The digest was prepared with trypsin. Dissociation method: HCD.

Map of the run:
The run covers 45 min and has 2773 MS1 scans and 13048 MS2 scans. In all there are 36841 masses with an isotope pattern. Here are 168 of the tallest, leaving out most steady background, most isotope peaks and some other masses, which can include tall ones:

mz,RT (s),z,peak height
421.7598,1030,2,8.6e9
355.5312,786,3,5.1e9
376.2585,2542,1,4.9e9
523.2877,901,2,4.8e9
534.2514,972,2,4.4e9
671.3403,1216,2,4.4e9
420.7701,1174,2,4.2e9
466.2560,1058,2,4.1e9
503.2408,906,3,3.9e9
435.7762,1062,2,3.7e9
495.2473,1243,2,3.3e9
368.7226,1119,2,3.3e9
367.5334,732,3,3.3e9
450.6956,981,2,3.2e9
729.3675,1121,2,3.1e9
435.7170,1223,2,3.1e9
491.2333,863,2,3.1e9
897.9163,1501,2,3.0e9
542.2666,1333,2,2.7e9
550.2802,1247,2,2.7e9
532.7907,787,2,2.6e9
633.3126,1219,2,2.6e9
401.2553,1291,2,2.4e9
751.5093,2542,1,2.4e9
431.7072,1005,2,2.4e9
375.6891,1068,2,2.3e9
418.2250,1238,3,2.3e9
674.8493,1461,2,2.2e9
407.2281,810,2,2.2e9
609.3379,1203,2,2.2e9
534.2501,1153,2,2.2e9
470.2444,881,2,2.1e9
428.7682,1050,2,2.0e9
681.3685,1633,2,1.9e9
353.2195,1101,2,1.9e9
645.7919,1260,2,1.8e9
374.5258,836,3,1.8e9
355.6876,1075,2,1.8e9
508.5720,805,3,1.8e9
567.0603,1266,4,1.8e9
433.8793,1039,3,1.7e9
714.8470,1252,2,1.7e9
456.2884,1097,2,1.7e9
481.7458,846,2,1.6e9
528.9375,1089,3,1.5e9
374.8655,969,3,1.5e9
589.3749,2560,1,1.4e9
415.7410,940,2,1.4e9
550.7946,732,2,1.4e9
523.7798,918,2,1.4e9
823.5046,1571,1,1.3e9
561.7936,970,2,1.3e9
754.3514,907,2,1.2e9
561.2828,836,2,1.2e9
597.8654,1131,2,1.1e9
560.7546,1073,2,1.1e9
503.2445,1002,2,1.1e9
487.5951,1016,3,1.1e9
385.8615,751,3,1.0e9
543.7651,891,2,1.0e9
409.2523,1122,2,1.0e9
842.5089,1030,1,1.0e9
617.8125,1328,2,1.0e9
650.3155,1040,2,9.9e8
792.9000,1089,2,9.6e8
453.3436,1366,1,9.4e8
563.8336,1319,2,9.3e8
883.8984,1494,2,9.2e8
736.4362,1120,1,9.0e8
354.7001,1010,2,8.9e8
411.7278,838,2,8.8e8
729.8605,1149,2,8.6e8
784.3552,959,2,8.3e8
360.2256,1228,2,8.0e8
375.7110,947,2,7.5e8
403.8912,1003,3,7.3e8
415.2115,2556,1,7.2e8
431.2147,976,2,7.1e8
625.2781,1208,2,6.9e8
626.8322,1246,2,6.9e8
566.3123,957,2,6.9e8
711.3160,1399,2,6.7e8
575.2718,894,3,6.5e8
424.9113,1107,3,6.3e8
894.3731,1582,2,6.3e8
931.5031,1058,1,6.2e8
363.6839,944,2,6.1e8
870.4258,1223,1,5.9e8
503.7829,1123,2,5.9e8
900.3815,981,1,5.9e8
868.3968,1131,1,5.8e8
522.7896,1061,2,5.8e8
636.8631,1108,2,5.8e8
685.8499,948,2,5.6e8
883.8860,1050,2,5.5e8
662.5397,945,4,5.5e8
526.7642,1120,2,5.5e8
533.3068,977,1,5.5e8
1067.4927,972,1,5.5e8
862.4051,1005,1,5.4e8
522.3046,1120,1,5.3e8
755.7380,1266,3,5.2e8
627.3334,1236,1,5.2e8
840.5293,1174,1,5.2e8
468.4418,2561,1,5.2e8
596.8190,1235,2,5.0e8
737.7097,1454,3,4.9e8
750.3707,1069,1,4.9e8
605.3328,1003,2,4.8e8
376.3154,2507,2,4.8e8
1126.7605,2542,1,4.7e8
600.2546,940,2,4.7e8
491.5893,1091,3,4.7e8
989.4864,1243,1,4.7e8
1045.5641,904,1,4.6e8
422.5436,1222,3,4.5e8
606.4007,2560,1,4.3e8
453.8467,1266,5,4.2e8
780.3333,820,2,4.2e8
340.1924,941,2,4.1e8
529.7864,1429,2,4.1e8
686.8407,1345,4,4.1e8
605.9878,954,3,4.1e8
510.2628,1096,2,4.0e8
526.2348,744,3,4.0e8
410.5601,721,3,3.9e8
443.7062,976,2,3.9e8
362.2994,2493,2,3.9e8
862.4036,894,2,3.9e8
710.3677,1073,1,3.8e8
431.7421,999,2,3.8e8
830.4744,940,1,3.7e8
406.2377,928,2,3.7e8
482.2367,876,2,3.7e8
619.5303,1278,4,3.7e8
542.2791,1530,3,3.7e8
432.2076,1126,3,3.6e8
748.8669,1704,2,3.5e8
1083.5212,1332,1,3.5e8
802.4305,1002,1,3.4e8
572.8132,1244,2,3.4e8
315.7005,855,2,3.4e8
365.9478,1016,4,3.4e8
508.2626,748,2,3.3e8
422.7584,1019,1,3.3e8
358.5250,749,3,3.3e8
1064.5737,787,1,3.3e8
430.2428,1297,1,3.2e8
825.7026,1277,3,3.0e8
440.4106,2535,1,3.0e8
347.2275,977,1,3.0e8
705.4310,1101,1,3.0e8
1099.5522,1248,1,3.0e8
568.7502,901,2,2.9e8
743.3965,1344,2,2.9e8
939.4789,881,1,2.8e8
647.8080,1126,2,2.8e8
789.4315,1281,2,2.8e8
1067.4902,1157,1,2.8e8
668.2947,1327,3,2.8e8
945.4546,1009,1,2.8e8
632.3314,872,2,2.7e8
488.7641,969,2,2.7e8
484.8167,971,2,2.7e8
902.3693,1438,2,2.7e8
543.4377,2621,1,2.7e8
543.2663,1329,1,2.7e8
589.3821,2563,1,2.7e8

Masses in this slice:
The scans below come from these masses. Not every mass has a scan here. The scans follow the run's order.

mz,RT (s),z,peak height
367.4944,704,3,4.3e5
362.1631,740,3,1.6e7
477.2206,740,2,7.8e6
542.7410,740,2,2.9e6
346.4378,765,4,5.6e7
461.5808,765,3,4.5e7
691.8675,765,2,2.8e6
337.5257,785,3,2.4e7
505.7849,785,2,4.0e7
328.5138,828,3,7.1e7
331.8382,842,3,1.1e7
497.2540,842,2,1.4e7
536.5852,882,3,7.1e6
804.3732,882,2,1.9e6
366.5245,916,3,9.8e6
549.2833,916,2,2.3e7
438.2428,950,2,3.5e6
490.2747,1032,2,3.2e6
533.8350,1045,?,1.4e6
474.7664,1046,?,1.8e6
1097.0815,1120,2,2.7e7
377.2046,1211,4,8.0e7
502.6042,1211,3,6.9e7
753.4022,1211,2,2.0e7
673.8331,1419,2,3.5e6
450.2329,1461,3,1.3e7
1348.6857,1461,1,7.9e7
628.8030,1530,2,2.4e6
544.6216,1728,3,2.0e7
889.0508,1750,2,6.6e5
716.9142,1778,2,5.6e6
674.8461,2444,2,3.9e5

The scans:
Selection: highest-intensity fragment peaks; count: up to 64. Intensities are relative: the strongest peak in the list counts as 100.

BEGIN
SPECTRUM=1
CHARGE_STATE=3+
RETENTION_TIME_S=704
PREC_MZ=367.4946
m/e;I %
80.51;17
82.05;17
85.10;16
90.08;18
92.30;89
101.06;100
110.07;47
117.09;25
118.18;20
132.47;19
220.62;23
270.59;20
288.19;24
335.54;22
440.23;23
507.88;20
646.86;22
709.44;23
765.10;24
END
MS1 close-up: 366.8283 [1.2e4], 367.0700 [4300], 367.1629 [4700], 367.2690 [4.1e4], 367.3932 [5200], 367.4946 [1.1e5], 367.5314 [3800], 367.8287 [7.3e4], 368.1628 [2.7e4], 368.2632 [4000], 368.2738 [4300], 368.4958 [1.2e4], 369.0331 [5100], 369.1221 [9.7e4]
Candidate: no reliable match

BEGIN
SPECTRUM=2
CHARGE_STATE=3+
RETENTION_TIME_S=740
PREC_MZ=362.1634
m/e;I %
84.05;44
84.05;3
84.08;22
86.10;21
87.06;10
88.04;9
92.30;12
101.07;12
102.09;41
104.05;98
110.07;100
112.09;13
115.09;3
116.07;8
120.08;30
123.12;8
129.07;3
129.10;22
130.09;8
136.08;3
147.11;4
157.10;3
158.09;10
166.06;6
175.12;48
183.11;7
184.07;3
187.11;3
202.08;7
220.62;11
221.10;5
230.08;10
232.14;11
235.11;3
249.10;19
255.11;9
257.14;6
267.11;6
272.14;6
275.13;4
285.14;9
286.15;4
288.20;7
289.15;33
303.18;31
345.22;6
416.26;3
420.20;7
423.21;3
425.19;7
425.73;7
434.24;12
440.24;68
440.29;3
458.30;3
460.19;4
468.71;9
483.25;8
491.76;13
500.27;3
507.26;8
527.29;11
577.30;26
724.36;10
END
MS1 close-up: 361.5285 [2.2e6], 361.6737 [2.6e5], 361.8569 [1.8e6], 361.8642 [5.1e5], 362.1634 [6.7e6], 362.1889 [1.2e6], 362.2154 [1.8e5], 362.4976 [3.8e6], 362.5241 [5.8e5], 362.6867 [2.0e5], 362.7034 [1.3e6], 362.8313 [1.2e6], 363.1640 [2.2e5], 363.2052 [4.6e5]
Candidate: MNDFHHQR (firm, 99%)
What each peak is: 84.05 [imm(Q-17)], 87.06 [imm(N)], 88.04 [imm(D)], 101.07 [imm(Q)], 104.05 [imm(M)], 110.07 [imm(H)], 112.09 [imm(R-17)], 120.08 [imm(F)], 158.09 [y1-17], 175.12 [y1], 202.08 [int ND-28], 220.62 [y3^2+], 230.08 [int ND], 257.14 [int FH-28], 275.13 [int HH], 285.14 [int FH], 286.15 [y2-17], 289.15 [y4^2+], 303.18 [y2], 420.20 [y6^2+], 423.21 [y3-17], 440.24 [y3], 468.71 [y7-17^2+], 577.30 [y4], 724.36 [y5]

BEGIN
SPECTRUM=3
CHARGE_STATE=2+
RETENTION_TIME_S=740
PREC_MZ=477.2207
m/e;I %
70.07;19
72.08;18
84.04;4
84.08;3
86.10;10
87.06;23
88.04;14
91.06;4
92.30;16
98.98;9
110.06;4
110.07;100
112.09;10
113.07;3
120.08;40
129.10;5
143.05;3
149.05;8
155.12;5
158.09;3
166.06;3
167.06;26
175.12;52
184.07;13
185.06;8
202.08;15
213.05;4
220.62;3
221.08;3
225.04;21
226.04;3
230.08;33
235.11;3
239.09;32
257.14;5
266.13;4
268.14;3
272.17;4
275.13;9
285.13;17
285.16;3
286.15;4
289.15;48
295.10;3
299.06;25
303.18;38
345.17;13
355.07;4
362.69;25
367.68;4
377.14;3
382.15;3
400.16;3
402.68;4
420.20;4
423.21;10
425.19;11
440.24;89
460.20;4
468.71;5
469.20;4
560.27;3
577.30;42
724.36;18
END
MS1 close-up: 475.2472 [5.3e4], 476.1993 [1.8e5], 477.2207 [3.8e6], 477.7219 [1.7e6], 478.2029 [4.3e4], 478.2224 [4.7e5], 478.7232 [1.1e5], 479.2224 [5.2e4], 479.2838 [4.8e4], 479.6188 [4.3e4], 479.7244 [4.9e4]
Against scan 2, the neutral mass is about 131.04 Da lighter. The two peak together, so the shorter may have broken off the longer in the ion source. Shared peaks include scan 2's y1, y2, y3, y4, y4^2+, y5 and y6^2+.
Candidate: NDFHHQR (firm, 99%)
What each peak is: 84.04 [imm(Q-17)], 87.06 [a1], 88.04 [imm(D)], 110.07 [imm(H)], 112.09 [imm(R-17)], 120.08 [imm(F)], 158.09 [y1-17], 175.12 [y1], 202.08 [a2], 213.05 [b2-17], 230.08 [b2], 257.14 [int FH-28], 266.13 [int HQ], 275.13 [int HH], 285.13 [int FH], 285.16 [y2-18], 286.15 [y2-17], 289.15 [y4^2+], 303.18 [y2], 362.69 [y5^2+], 377.14 [b3], 400.16 [int DFH], 420.20 [y6^2+], 423.21 [y3-17], 440.24 [y3], 468.71 [precursor-17^2+], 560.27 [y4-17], 577.30 [y4], 724.36 [y5]

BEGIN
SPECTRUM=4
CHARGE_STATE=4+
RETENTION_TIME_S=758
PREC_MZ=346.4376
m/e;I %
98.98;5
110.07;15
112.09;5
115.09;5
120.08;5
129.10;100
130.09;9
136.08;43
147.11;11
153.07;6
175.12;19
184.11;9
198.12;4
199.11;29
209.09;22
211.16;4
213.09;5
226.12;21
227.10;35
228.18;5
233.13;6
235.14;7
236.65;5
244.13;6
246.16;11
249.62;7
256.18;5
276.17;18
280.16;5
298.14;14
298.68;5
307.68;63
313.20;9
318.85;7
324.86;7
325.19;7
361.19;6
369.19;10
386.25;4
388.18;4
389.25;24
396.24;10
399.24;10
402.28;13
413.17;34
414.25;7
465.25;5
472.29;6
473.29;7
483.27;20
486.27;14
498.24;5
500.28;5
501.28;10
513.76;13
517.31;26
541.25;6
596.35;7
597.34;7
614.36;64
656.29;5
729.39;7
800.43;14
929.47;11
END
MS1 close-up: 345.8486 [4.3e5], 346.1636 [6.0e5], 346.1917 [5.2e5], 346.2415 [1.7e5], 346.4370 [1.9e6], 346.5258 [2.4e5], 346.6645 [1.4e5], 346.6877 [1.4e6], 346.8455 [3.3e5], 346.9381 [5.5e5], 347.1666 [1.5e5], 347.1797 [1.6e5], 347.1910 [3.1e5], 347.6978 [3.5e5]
Candidate: IDKPEADPDRVK (firm, 99%)
What each peak is: 112.09 [imm(R-17)], 129.10 [y1-18], 130.09 [y1-17], 147.11 [y1], 298.14 [int PEA], 298.68 [y5-18^2+], 307.68 [y5^2+], 369.19 [int PDR], 402.28 [y3], 413.17 [int PEAD], 500.28 [y4-17], 513.76 [y9^2+], 517.31 [y4], 596.35 [y5-18], 614.36 [y5], 729.39 [y6], 800.43 [y7], 929.47 [y8]

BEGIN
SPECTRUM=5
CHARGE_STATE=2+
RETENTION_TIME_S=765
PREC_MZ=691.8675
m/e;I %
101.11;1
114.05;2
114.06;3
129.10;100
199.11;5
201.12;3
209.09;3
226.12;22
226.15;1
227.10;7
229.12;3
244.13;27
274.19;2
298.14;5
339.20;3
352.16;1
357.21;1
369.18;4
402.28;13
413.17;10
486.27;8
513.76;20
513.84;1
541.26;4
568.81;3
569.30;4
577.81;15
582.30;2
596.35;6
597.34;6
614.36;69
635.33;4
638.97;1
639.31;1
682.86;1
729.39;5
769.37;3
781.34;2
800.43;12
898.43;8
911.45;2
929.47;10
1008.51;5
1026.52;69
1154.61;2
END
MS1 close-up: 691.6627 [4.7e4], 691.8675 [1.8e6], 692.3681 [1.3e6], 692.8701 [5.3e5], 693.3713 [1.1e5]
The same neutral mass as scan 4, in a different charge state and at about the same time. The peaks in common include that scan's y3, y5, y6, y7, y8 and y9^2+.
Candidate: IDKPEADPDRVK (firm, 99%)
What each peak is: 101.11 [imm(K)], 129.10 [y1-18], 199.11 [int PE-28], 201.12 [a2], 209.09 [int PE-18], 226.15 [int KP], 227.10 [int PE], 229.12 [b2], 244.13 [int DK], 298.14 [int PEA], 339.20 [b3-18], 357.21 [b3], 402.28 [y3], 413.17 [int PEAD], 513.76 [y9^2+], 568.81 [y10-18^2+], 577.81 [y10^2+], 596.35 [y5-18], 597.34 [y5-17], 614.36 [y5], 635.33 [y11^2+], 682.86 [precursor-18^2+], 729.39 [y6], 769.37 [b7], 800.43 [y7], 929.47 [y8], 1008.51 [y9-18], 1026.52 [y9], 1154.61 [y10]

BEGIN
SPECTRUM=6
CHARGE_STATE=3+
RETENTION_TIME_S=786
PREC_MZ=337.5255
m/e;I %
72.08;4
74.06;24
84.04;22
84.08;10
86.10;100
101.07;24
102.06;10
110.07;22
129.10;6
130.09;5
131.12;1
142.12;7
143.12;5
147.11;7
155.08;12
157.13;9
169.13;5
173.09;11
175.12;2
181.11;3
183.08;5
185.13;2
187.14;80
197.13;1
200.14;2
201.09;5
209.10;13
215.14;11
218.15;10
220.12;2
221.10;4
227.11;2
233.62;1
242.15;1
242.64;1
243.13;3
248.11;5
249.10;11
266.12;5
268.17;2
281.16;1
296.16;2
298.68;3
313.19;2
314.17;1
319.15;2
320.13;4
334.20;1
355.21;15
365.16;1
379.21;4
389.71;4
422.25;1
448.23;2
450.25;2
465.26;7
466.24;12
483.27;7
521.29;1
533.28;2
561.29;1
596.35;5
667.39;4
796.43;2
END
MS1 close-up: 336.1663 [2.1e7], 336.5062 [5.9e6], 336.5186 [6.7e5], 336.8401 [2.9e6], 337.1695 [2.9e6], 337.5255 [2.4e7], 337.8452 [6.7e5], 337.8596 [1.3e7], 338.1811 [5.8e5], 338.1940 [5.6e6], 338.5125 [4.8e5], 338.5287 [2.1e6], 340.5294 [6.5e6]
Candidate: TIEAIQHAK (firm, 99%)
What each peak is: 74.06 [y1^2+], 84.04 [imm(E-18)], 84.08 [imm(K-17)], 86.10 [imm(L/I)], 101.07 [imm(Q)], 102.06 [imm(E)], 110.07 [imm(H)], 129.10 [y1-18], 130.09 [y1-17], 147.11 [y1], 157.13 [int AI-28], 173.09 [int EA-28], 181.11 [int HA-28], 183.08 [int EA-18], 185.13 [int AI], 187.14 [a2], 197.13 [b2-18], 200.14 [y2-18], 201.09 [int EA], 209.10 [int HA], 215.14 [b2], 218.15 [y2], 233.62 [y4-17^2+], 243.13 [int IE], 266.12 [int QH], 296.16 [int IEA-18], 298.68 [y5^2+], 313.19 [int AIQ], 314.17 [int IEA], 334.20 [y6^2+], 355.21 [y3], 379.21 [int IQH], 389.71 [y7-18^2+], 450.25 [int AIQH], 465.26 [y4-18], 466.24 [y4-17], 483.27 [y4], 596.35 [y5], 667.39 [y6], 796.43 [y7]

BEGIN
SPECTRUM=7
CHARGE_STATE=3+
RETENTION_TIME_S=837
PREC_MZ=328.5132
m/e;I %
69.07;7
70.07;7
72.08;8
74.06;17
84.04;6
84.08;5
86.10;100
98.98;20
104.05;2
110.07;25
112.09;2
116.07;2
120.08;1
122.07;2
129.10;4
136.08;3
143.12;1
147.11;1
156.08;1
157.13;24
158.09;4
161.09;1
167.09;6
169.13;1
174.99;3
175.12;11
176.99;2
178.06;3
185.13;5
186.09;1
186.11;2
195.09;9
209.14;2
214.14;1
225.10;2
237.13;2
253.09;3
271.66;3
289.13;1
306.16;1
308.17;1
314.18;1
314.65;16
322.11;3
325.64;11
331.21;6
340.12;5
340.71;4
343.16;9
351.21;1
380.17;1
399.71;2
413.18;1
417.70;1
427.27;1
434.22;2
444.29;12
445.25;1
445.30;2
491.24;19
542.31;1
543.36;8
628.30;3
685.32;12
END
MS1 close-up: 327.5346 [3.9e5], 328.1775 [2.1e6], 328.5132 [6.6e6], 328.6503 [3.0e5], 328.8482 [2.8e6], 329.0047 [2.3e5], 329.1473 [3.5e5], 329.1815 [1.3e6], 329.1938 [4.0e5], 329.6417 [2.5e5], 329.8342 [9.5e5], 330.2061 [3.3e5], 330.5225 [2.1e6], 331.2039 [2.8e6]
Candidate: TSDHVLGVR (good, 95%)
What each peak is: 72.08 [imm(V)], 74.06 [a1], 86.10 [imm(L/I)], 110.07 [imm(H)], 112.09 [imm(R-17)], 158.09 [y1-17], 161.09 [a2], 175.12 [y1], 209.14 [int HV-28], 225.10 [int DH-28], 237.13 [int HV], 253.09 [int DH], 314.18 [y3-17], 322.11 [int SDH-18], 331.21 [y3], 340.12 [int SDH], 340.71 [y6^2+], 427.27 [y4-17], 444.29 [y4], 543.36 [y5]
Another precursor seems to contribute: IAIGHGQMR, 3+, precursor 328.18. Ions: 185.13 [b2], 306.16 [y2], 434.22 [y3], 491.24 [y4], 628.30 [y5], 685.32 [y6]

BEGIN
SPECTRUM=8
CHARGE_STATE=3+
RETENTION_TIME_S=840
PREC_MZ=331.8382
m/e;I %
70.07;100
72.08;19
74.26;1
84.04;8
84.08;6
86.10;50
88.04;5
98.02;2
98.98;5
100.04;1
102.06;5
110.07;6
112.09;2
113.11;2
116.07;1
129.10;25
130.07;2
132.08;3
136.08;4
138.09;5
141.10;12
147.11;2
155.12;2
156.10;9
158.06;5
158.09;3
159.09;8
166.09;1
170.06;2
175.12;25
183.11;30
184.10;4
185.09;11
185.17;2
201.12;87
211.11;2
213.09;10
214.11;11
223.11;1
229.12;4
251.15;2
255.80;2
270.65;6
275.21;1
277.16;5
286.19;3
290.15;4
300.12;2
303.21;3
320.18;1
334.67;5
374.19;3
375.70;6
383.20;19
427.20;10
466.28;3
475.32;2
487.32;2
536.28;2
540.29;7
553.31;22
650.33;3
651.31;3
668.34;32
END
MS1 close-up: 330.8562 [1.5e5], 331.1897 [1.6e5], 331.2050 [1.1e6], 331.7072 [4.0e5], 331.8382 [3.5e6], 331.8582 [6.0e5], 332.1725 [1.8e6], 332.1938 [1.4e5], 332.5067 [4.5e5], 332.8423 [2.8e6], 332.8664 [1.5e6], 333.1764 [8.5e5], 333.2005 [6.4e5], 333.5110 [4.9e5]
Candidate: DLPDSYKR (firm, 99%)
What each peak is: 70.07 [imm(P)], 84.08 [imm(K-17)], 86.10 [imm(L/I)], 88.04 [a1], 112.09 [imm(R-17)], 136.08 [imm(Y)], 158.09 [y1-17], 175.12 [y1], 185.09 [int PD-28], 201.12 [a2], 211.11 [b2-18], 213.09 [int PD], 229.12 [b2], 255.80 [y6^3+], 277.16 [y4^2+], 286.19 [y2-17], 300.12 [int PDS], 303.21 [y2], 334.67 [y5^2+], 374.19 [y6-18^2+], 383.20 [y6^2+], 466.28 [y3], 536.28 [y4-17], 553.31 [y4], 650.33 [y5-18], 651.31 [y5-17], 668.34 [y5]

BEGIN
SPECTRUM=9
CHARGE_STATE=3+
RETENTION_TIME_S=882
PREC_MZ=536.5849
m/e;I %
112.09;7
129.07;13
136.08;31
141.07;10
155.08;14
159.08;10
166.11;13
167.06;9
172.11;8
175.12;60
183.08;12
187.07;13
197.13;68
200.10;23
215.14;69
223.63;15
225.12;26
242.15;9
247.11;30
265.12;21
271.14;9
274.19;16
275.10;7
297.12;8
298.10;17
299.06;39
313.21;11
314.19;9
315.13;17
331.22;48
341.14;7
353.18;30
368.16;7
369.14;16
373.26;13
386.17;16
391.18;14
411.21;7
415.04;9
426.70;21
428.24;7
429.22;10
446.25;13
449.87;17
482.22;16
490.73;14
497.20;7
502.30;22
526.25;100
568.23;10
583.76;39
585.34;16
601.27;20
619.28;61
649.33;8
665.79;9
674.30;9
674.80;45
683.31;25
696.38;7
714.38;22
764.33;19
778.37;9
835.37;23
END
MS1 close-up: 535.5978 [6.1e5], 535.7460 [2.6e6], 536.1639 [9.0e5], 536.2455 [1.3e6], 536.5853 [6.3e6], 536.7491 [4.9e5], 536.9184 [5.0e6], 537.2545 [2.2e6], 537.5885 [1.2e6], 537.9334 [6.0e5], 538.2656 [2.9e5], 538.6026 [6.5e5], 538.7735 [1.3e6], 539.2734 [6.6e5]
Candidate: ELQADAQAYGDDRR (firm, 99%)
What each peak is: 112.09 [imm(R-17)], 136.08 [imm(Y)], 159.08 [int AD-28], 166.11 [y2^2+], 172.11 [int QA-28], 175.12 [y1], 187.07 [int AD], 200.10 [int QA], 215.14 [a2], 223.63 [y3^2+], 225.12 [b2-18], 242.15 [int LQ], 271.14 [int AQA], 313.21 [y2-18], 314.19 [y2-17], 315.13 [int QAD], 331.22 [y2], 353.18 [b3-18], 386.17 [int QADA], 391.18 [y6^2+], 426.70 [y7^2+], 428.24 [y3-18], 429.22 [y3-17], 446.25 [y3], 482.22 [y8-17^2+], 490.73 [y8^2+], 526.25 [y9^2+], 583.76 [y10^2+], 601.27 [y5-17], 619.28 [y11^2+], 674.30 [y12-18^2+], 674.80 [y12-17^2+], 683.31 [y12^2+], 764.33 [y6-17], 835.37 [y7-17]
Another precursor seems to contribute: EYEM[+15.9949]EVVR, 2+, precursor 535.75. Ions: 274.19 [y2], 373.26 [y3], 502.30 [y4], 649.33 [y5], 778.37 [y6]

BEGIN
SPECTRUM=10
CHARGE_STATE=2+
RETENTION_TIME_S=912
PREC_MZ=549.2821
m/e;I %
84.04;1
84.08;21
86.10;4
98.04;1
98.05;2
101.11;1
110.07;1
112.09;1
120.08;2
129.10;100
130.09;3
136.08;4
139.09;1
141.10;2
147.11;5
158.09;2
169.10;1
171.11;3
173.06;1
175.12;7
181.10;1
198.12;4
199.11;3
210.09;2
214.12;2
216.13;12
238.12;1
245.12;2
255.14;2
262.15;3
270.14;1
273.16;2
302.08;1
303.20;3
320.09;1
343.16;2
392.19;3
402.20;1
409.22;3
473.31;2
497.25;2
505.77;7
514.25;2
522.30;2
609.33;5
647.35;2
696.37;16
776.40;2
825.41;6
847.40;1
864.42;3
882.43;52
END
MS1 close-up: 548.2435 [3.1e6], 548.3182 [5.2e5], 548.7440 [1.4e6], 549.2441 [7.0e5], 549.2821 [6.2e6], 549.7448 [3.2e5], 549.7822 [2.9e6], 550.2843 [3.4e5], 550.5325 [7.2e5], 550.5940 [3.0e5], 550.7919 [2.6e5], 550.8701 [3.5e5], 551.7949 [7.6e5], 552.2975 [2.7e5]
Candidate: SKGESSLFSR (firm, 99%)
What each peak is: 84.04 [imm(E-18)], 84.08 [imm(K-17)], 86.10 [imm(L/I)], 101.11 [imm(K)], 112.09 [imm(R-17)], 120.08 [imm(F)], 158.09 [y1-17], 175.12 [y1], 198.12 [b2-18], 199.11 [b2-17], 216.13 [b2], 255.14 [b3-18], 262.15 [y2], 273.16 [b3], 392.19 [y3-17], 402.20 [b4], 409.22 [y3], 497.25 [y9-17^2+], 505.77 [y9^2+], 522.30 [y4], 609.33 [y5], 696.37 [y6], 825.41 [y7], 864.42 [y8-18], 882.43 [y8]

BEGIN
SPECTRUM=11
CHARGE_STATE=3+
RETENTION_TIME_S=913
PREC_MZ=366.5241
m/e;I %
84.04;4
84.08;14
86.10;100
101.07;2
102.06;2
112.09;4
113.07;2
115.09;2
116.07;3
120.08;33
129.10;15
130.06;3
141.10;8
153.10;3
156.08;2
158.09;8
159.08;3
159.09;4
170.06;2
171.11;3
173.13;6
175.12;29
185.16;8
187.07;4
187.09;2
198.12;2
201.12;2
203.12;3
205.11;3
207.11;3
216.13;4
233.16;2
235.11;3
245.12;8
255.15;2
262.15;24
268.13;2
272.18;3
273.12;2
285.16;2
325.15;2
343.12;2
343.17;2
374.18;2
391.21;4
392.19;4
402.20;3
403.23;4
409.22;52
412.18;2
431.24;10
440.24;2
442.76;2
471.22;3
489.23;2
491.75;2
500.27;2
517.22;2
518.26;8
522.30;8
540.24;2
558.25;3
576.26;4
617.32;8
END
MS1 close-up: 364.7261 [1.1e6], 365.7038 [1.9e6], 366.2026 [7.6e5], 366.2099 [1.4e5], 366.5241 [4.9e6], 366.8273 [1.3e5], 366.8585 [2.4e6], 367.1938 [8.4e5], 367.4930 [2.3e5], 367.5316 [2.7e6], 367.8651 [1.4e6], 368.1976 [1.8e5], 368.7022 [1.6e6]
The same neutral mass as scan 10, in a different charge state and at about the same time. The peaks in common include that scan's b2, b4, y1, y2, y3 and y4.
Candidate: SKGESSLFSR (firm, 98%)
What each peak is: 84.04 [imm(E-18)], 84.08 [imm(K-17)], 86.10 [imm(L/I)], 102.06 [imm(E)], 112.09 [imm(R-17)], 120.08 [imm(F)], 158.09 [y1-17], 159.08 [int GE-28], 173.13 [int SL-28], 175.12 [y1], 187.07 [int GE], 198.12 [b2-18], 201.12 [int SL], 205.11 [y3^2+], 207.11 [int FS-28], 216.13 [b2], 235.11 [int FS], 245.12 [y2-17], 255.15 [b3-18], 262.15 [y2], 391.21 [y3-18], 392.19 [y3-17], 402.20 [b4], 409.22 [y3], 471.22 [b5-18], 489.23 [b5], 522.30 [y4], 558.25 [b6-18], 576.26 [b6]

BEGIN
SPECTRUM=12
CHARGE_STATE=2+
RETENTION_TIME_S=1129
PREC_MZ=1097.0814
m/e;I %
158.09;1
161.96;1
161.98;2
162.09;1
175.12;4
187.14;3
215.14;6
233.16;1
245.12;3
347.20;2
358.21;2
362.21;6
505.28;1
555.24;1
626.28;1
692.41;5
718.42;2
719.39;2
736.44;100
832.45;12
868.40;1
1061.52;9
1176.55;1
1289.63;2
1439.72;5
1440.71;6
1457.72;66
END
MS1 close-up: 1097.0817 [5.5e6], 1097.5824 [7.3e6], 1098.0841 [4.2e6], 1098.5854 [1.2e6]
Candidate: no reliable match

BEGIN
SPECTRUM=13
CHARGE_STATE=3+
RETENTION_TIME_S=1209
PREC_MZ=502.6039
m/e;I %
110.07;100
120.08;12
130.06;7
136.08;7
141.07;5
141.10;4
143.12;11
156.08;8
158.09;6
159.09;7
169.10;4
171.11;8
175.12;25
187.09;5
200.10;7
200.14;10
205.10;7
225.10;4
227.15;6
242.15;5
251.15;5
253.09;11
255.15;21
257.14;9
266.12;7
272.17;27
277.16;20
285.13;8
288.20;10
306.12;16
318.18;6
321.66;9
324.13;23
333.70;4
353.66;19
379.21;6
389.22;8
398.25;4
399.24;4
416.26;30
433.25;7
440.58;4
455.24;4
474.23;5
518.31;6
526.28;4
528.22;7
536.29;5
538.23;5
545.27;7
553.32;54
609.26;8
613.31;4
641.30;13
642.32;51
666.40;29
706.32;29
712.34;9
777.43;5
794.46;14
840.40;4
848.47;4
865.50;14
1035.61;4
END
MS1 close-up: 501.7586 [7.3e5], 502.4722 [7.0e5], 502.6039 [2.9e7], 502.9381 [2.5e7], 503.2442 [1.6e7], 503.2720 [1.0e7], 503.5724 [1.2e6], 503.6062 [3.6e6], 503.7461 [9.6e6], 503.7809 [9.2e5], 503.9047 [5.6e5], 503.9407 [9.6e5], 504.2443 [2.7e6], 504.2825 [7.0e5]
Candidate: ADHFGLAQLHQLR (firm, 99%)
What each peak is: 110.07 [imm(H)], 120.08 [imm(F)], 143.12 [int GL-28], 158.09 [y1-17], 171.11 [int GL], 175.12 [y1], 200.10 [int AQ], 205.10 [int FG], 225.10 [int DH-28], 242.15 [int QL], 251.15 [int LH], 253.09 [int DH], 257.14 [int HF-28], 266.12 [int HQ], 277.16 [y4^2+], 285.13 [int HF], 288.20 [y2], 306.12 [b3-18], 318.18 [int FGL], 324.13 [b3], 333.70 [y5^2+], 379.21 [int QLH], 389.22 [y6-17^2+], 398.25 [y3-18], 399.24 [y3-17], 416.26 [y3], 433.25 [y7^2+], 440.58 [y11^3+], 455.24 [int HFGL], 518.31 [y9^2+], 528.22 [b5], 536.29 [y4-17], 553.32 [y4], 613.31 [a6], 641.30 [b6], 666.40 [y5], 712.34 [b7], 777.43 [y6-17], 794.46 [y6], 840.40 [b8], 848.47 [y7-17], 865.50 [y7], 1035.61 [y9]

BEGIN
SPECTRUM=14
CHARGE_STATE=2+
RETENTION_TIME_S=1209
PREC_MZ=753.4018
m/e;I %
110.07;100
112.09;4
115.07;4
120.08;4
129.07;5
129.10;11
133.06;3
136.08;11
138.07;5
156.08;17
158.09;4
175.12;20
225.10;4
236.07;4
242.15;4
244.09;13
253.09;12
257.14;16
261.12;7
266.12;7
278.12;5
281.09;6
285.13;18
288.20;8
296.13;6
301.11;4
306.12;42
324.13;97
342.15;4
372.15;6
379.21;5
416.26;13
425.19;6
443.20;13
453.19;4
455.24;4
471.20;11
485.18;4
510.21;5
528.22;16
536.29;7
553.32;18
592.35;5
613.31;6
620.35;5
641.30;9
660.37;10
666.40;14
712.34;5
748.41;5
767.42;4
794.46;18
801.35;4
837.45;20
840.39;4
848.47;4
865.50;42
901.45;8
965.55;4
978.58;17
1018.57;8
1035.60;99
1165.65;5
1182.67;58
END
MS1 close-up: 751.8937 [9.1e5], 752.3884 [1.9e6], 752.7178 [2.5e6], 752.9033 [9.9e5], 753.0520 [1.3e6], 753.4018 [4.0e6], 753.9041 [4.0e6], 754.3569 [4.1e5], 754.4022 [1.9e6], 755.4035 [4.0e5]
The same neutral mass as scan 13, at another charge and at about the same time. The peaks in common include scan 13's y1, y2, y3, y4, y5, y6, y7 and y9.
Candidate: ADHFGLAQLHQLR (firm, 99%)
What each peak is: 110.07 [imm(H)], 112.09 [imm(R-17)], 120.08 [imm(F)], 158.09 [y1-17], 175.12 [y1], 225.10 [int DH-28], 242.15 [int QL], 253.09 [int DH], 257.14 [int HF-28], 266.12 [int HQ], 285.13 [int HF], 288.20 [y2], 296.13 [a3], 306.12 [b3-18], 324.13 [b3], 342.15 [int HFG], 379.21 [int QLH], 416.26 [y3], 443.20 [a4], 453.19 [b4-18], 455.24 [int HFGL], 471.20 [b4], 510.21 [b5-18], 528.22 [b5], 536.29 [y4-17], 553.32 [y4], 613.31 [a6], 641.30 [b6], 660.37 [y11^2+], 666.40 [y5], 712.34 [b7], 794.46 [y6], 840.39 [b8], 848.47 [y7-17], 865.50 [y7], 978.58 [y8], 1018.57 [y9-17], 1035.60 [y9], 1165.65 [y10-17], 1182.67 [y10]

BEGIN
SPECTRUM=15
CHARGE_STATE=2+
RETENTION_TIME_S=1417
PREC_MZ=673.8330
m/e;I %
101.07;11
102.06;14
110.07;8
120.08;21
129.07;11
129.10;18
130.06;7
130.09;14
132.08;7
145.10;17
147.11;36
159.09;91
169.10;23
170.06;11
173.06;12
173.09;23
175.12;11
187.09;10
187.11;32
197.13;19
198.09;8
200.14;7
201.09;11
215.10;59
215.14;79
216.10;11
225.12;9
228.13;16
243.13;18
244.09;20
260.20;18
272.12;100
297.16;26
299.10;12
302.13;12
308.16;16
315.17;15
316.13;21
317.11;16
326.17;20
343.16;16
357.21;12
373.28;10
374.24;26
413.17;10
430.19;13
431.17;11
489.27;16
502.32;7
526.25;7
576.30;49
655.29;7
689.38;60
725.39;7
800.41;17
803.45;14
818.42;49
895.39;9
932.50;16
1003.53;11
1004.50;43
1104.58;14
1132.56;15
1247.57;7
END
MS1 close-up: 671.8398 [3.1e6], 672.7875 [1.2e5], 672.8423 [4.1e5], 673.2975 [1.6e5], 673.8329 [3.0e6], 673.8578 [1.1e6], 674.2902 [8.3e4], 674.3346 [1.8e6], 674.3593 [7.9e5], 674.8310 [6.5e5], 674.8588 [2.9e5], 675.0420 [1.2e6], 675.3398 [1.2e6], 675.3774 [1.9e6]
Candidate: VDGAWELSDNLK (firm, 99%)
What each peak is: 101.07 [int GA-28], 102.06 [imm(E)], 129.07 [int GA], 129.10 [y1-18], 130.09 [y1-17], 147.11 [y1], 159.09 [imm(W)], 173.06 [int DG], 187.11 [a2], 200.14 [int NL-28], 215.10 [b2], 215.14 [int EL-28], 225.12 [int EL-18], 228.13 [int NL], 243.13 [int EL], 244.09 [int DGA], 260.20 [y2], 272.12 [b3], 299.10 [int SDN-18], 316.13 [int WE], 317.11 [int SDN], 343.16 [b4], 357.21 [y3-17], 374.24 [y3], 489.27 [y4], 576.30 [y5], 689.38 [y6], 800.41 [y7-18], 818.42 [y7], 1004.50 [y8], 1132.56 [y10]

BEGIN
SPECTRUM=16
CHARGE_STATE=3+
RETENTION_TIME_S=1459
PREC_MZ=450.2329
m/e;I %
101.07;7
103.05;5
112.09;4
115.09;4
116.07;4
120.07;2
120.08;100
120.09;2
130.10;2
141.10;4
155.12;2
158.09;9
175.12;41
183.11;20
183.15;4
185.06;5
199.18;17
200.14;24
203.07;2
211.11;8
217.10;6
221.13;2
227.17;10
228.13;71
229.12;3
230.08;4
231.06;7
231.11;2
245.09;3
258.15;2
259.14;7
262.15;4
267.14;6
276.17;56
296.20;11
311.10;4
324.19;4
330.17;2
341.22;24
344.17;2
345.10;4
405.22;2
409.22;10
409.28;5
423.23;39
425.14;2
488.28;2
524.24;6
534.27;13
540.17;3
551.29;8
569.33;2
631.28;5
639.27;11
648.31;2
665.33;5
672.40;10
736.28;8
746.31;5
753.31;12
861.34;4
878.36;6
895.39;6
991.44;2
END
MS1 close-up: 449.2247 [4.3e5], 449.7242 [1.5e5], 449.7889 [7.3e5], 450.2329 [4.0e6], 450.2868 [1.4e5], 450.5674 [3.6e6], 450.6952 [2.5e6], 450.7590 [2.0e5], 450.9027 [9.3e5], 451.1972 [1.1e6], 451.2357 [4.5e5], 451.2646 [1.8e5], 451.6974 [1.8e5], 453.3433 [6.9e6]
Candidate: INLLDDNQFTR (firm, 99%)
What each peak is: 101.07 [imm(Q)], 112.09 [imm(R-17)], 120.08 [imm(F)], 158.09 [y1-17], 175.12 [y1], 199.18 [int LL-28], 200.14 [a2], 203.07 [int DD-28], 211.11 [b2-17], 227.17 [int LL], 228.13 [b2], 229.12 [int LD], 230.08 [int DN], 231.06 [int DD], 258.15 [y2-18], 259.14 [y2-17], 267.14 [y4-18^2+], 276.17 [y2], 324.19 [b3-17], 341.22 [b3], 345.10 [int DDN], 405.22 [y3-18], 423.23 [y3], 534.27 [y4-17], 551.29 [y4], 569.33 [b5], 648.31 [y5-17], 665.33 [y5], 878.36 [y7-17], 895.39 [y7], 991.44 [y8-17]
Another precursor seems to contribute: FNDDFSR, 2+, precursor 450.70. Ions: 262.15 [y2], 409.22 [y3], 524.24 [y4], 639.27 [y5], 753.31 [y6]

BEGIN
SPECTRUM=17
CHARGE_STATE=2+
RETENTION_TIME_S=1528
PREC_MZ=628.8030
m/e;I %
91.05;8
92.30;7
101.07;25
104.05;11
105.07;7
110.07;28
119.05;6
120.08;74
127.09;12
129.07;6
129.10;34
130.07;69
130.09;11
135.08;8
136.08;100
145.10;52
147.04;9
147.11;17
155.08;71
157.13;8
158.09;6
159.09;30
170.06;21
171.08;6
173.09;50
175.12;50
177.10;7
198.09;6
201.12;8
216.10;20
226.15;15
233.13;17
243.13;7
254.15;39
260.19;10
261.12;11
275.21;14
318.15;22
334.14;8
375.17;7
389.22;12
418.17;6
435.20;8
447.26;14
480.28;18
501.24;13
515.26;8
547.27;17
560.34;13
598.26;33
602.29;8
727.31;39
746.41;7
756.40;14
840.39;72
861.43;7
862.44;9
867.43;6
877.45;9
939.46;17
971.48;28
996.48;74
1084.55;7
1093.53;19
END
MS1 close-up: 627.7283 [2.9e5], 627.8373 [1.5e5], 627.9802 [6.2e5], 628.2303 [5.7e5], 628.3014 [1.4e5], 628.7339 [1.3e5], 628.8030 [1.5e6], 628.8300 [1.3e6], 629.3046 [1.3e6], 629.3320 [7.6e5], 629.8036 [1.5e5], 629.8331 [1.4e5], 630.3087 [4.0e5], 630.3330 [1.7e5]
Candidate: YPGVLEYMER (firm, 99%)
What each peak is: 104.05 [imm(M)], 136.08 [imm(Y)], 158.09 [y1-17], 175.12 [y1], 233.13 [a2], 254.15 [int PGV], 261.12 [b2], 318.15 [b3], 418.17 [y3-17], 435.20 [y3], 547.27 [y9^2+], 598.26 [y4], 727.31 [y5], 840.39 [y6], 939.46 [y7], 996.48 [y8], 1093.53 [y9]

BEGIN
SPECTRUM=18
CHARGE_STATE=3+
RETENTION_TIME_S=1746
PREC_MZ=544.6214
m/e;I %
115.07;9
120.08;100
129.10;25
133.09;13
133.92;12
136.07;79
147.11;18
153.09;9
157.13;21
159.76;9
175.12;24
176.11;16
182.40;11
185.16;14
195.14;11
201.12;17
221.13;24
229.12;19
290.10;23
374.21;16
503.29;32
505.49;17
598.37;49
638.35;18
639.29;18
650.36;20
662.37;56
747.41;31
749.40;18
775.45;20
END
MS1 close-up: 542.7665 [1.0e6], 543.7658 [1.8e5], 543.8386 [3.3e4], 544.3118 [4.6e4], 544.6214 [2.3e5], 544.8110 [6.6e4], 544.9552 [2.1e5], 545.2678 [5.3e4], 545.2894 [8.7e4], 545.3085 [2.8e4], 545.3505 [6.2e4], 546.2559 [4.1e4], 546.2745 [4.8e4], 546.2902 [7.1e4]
Candidate: unknown

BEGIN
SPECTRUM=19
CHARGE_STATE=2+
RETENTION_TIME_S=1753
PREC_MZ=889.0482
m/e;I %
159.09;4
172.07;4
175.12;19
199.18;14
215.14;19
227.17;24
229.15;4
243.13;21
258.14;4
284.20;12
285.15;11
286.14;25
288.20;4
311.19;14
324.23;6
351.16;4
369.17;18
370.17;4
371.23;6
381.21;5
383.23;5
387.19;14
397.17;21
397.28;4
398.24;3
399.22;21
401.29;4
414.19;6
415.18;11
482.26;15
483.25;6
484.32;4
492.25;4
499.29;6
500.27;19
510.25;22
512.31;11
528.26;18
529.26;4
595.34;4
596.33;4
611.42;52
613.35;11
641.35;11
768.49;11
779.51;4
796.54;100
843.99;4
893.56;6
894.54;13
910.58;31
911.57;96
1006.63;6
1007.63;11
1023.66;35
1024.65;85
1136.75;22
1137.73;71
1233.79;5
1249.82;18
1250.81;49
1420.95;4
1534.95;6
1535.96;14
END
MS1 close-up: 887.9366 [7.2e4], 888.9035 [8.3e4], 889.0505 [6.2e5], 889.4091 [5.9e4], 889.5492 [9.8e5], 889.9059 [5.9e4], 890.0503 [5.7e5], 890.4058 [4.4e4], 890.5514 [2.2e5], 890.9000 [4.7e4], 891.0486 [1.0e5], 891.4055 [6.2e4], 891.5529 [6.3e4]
Candidate: IENGLLLLN[+0.9840]GKPLLIR (fair, 70%); else IEN[+0.9840]GLLLLNGKPLLIR (speculative, 25%)
What each peak is (top candidate): 172.07 [int NG], 175.12 [y1], 199.18 [int LL-28], 215.14 [a2], 227.17 [int LL], 243.13 [b2], 284.20 [int GLL], 285.15 [int NGL], 286.14 [int LN[+0.9840]G], 288.20 [y2], 324.23 [int PLL], 397.17 [b4-17], 397.28 [int GLLL], 398.24 [int NGLL], 399.22 [int LLN[+0.9840]G], 401.29 [y3], 414.19 [b4], 510.25 [b5-17], 611.42 [y5], 779.51 [y7-17], 796.54 [y7], 894.54 [y8-17], 911.57 [y8], 1007.63 [y9-17], 1024.65 [y9], 1137.73 [y10], 1233.79 [y11-17], 1250.81 [y11], 1534.95 [y14]

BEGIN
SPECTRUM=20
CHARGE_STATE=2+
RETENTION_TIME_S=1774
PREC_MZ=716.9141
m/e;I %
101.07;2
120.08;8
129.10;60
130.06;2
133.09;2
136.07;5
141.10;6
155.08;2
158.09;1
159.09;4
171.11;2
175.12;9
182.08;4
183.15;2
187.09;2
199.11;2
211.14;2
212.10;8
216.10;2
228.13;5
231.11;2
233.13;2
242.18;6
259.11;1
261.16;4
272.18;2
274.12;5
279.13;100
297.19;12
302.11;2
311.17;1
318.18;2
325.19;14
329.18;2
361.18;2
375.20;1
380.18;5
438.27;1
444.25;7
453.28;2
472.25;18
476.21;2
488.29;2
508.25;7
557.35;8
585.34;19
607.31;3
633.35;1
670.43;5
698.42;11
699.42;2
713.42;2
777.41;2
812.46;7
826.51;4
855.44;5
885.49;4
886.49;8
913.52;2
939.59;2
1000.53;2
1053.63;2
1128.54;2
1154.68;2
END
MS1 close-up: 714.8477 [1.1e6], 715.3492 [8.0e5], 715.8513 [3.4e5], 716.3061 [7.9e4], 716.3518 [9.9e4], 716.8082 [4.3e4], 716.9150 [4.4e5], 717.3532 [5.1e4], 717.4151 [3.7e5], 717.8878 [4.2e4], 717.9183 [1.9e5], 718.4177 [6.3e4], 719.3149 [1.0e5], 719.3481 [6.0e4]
Candidate: not identified

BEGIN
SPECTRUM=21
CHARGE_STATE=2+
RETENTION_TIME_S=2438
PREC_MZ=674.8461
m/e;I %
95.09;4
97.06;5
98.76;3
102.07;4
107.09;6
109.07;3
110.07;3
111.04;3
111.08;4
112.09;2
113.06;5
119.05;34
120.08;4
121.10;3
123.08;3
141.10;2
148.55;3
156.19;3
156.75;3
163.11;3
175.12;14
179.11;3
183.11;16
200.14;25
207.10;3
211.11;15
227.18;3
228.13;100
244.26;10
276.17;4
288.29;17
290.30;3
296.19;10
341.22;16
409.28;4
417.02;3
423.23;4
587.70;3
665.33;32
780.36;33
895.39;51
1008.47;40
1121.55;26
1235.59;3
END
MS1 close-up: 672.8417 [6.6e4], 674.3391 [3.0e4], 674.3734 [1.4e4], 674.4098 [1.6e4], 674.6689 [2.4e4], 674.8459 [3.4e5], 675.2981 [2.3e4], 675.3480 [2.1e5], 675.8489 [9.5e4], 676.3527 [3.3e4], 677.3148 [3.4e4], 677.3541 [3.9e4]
The same neutral mass as scan 16, at another charge, but 16 min later. The peaks in common include scan 16's b2, b3, y1, y2, y3, y5 and y7.
Candidate: INLLDDNQFTR (firm, 99%)
What each peak is: 112.09 [imm(R-17)], 120.08 [imm(F)], 175.12 [y1], 200.14 [a2], 211.11 [b2-17], 227.18 [int LL], 228.13 [b2], 276.17 [y2], 341.22 [b3], 423.23 [y3], 665.33 [y5], 780.36 [y6], 895.39 [y7], 1008.47 [y8], 1121.55 [y9], 1235.59 [y10]

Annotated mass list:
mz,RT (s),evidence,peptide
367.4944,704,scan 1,unknown
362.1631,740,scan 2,MNDFHHQR
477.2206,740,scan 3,NDFHHQR
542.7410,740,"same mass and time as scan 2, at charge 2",MNDFHHQR
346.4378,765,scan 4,IDKPEADPDRVK
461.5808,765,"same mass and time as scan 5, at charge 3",IDKPEADPDRVK
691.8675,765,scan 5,IDKPEADPDRVK
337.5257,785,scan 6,TIEAIQHAK
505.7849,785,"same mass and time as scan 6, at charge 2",TIEAIQHAK
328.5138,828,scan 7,TSDHVLGVR
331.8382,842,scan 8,DLPDSYKR
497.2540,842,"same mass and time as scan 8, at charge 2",DLPDSYKR
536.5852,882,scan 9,ELQADAQAYGDDRR
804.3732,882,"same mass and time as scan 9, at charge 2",ELQADAQAYGDDRR
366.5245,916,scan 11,SKGESSLFSR
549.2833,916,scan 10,SKGESSLFSR
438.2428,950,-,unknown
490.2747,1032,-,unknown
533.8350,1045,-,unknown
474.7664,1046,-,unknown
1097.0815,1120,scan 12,unknown
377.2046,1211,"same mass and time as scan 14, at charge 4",ADHFGLAQLHQLR
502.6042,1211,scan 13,ADHFGLAQLHQLR
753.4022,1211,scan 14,ADHFGLAQLHQLR
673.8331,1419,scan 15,VDGAWELSDNLK
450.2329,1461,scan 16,INLLDDNQFTR
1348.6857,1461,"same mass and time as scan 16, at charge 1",INLLDDNQFTR
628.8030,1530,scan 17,YPGVLEYMER
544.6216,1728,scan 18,unknown
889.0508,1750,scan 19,IENGLLLLN[+0.9840]GKPLLIR (site uncertain)
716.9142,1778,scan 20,unknown
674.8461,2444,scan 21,INLLDDNQFTR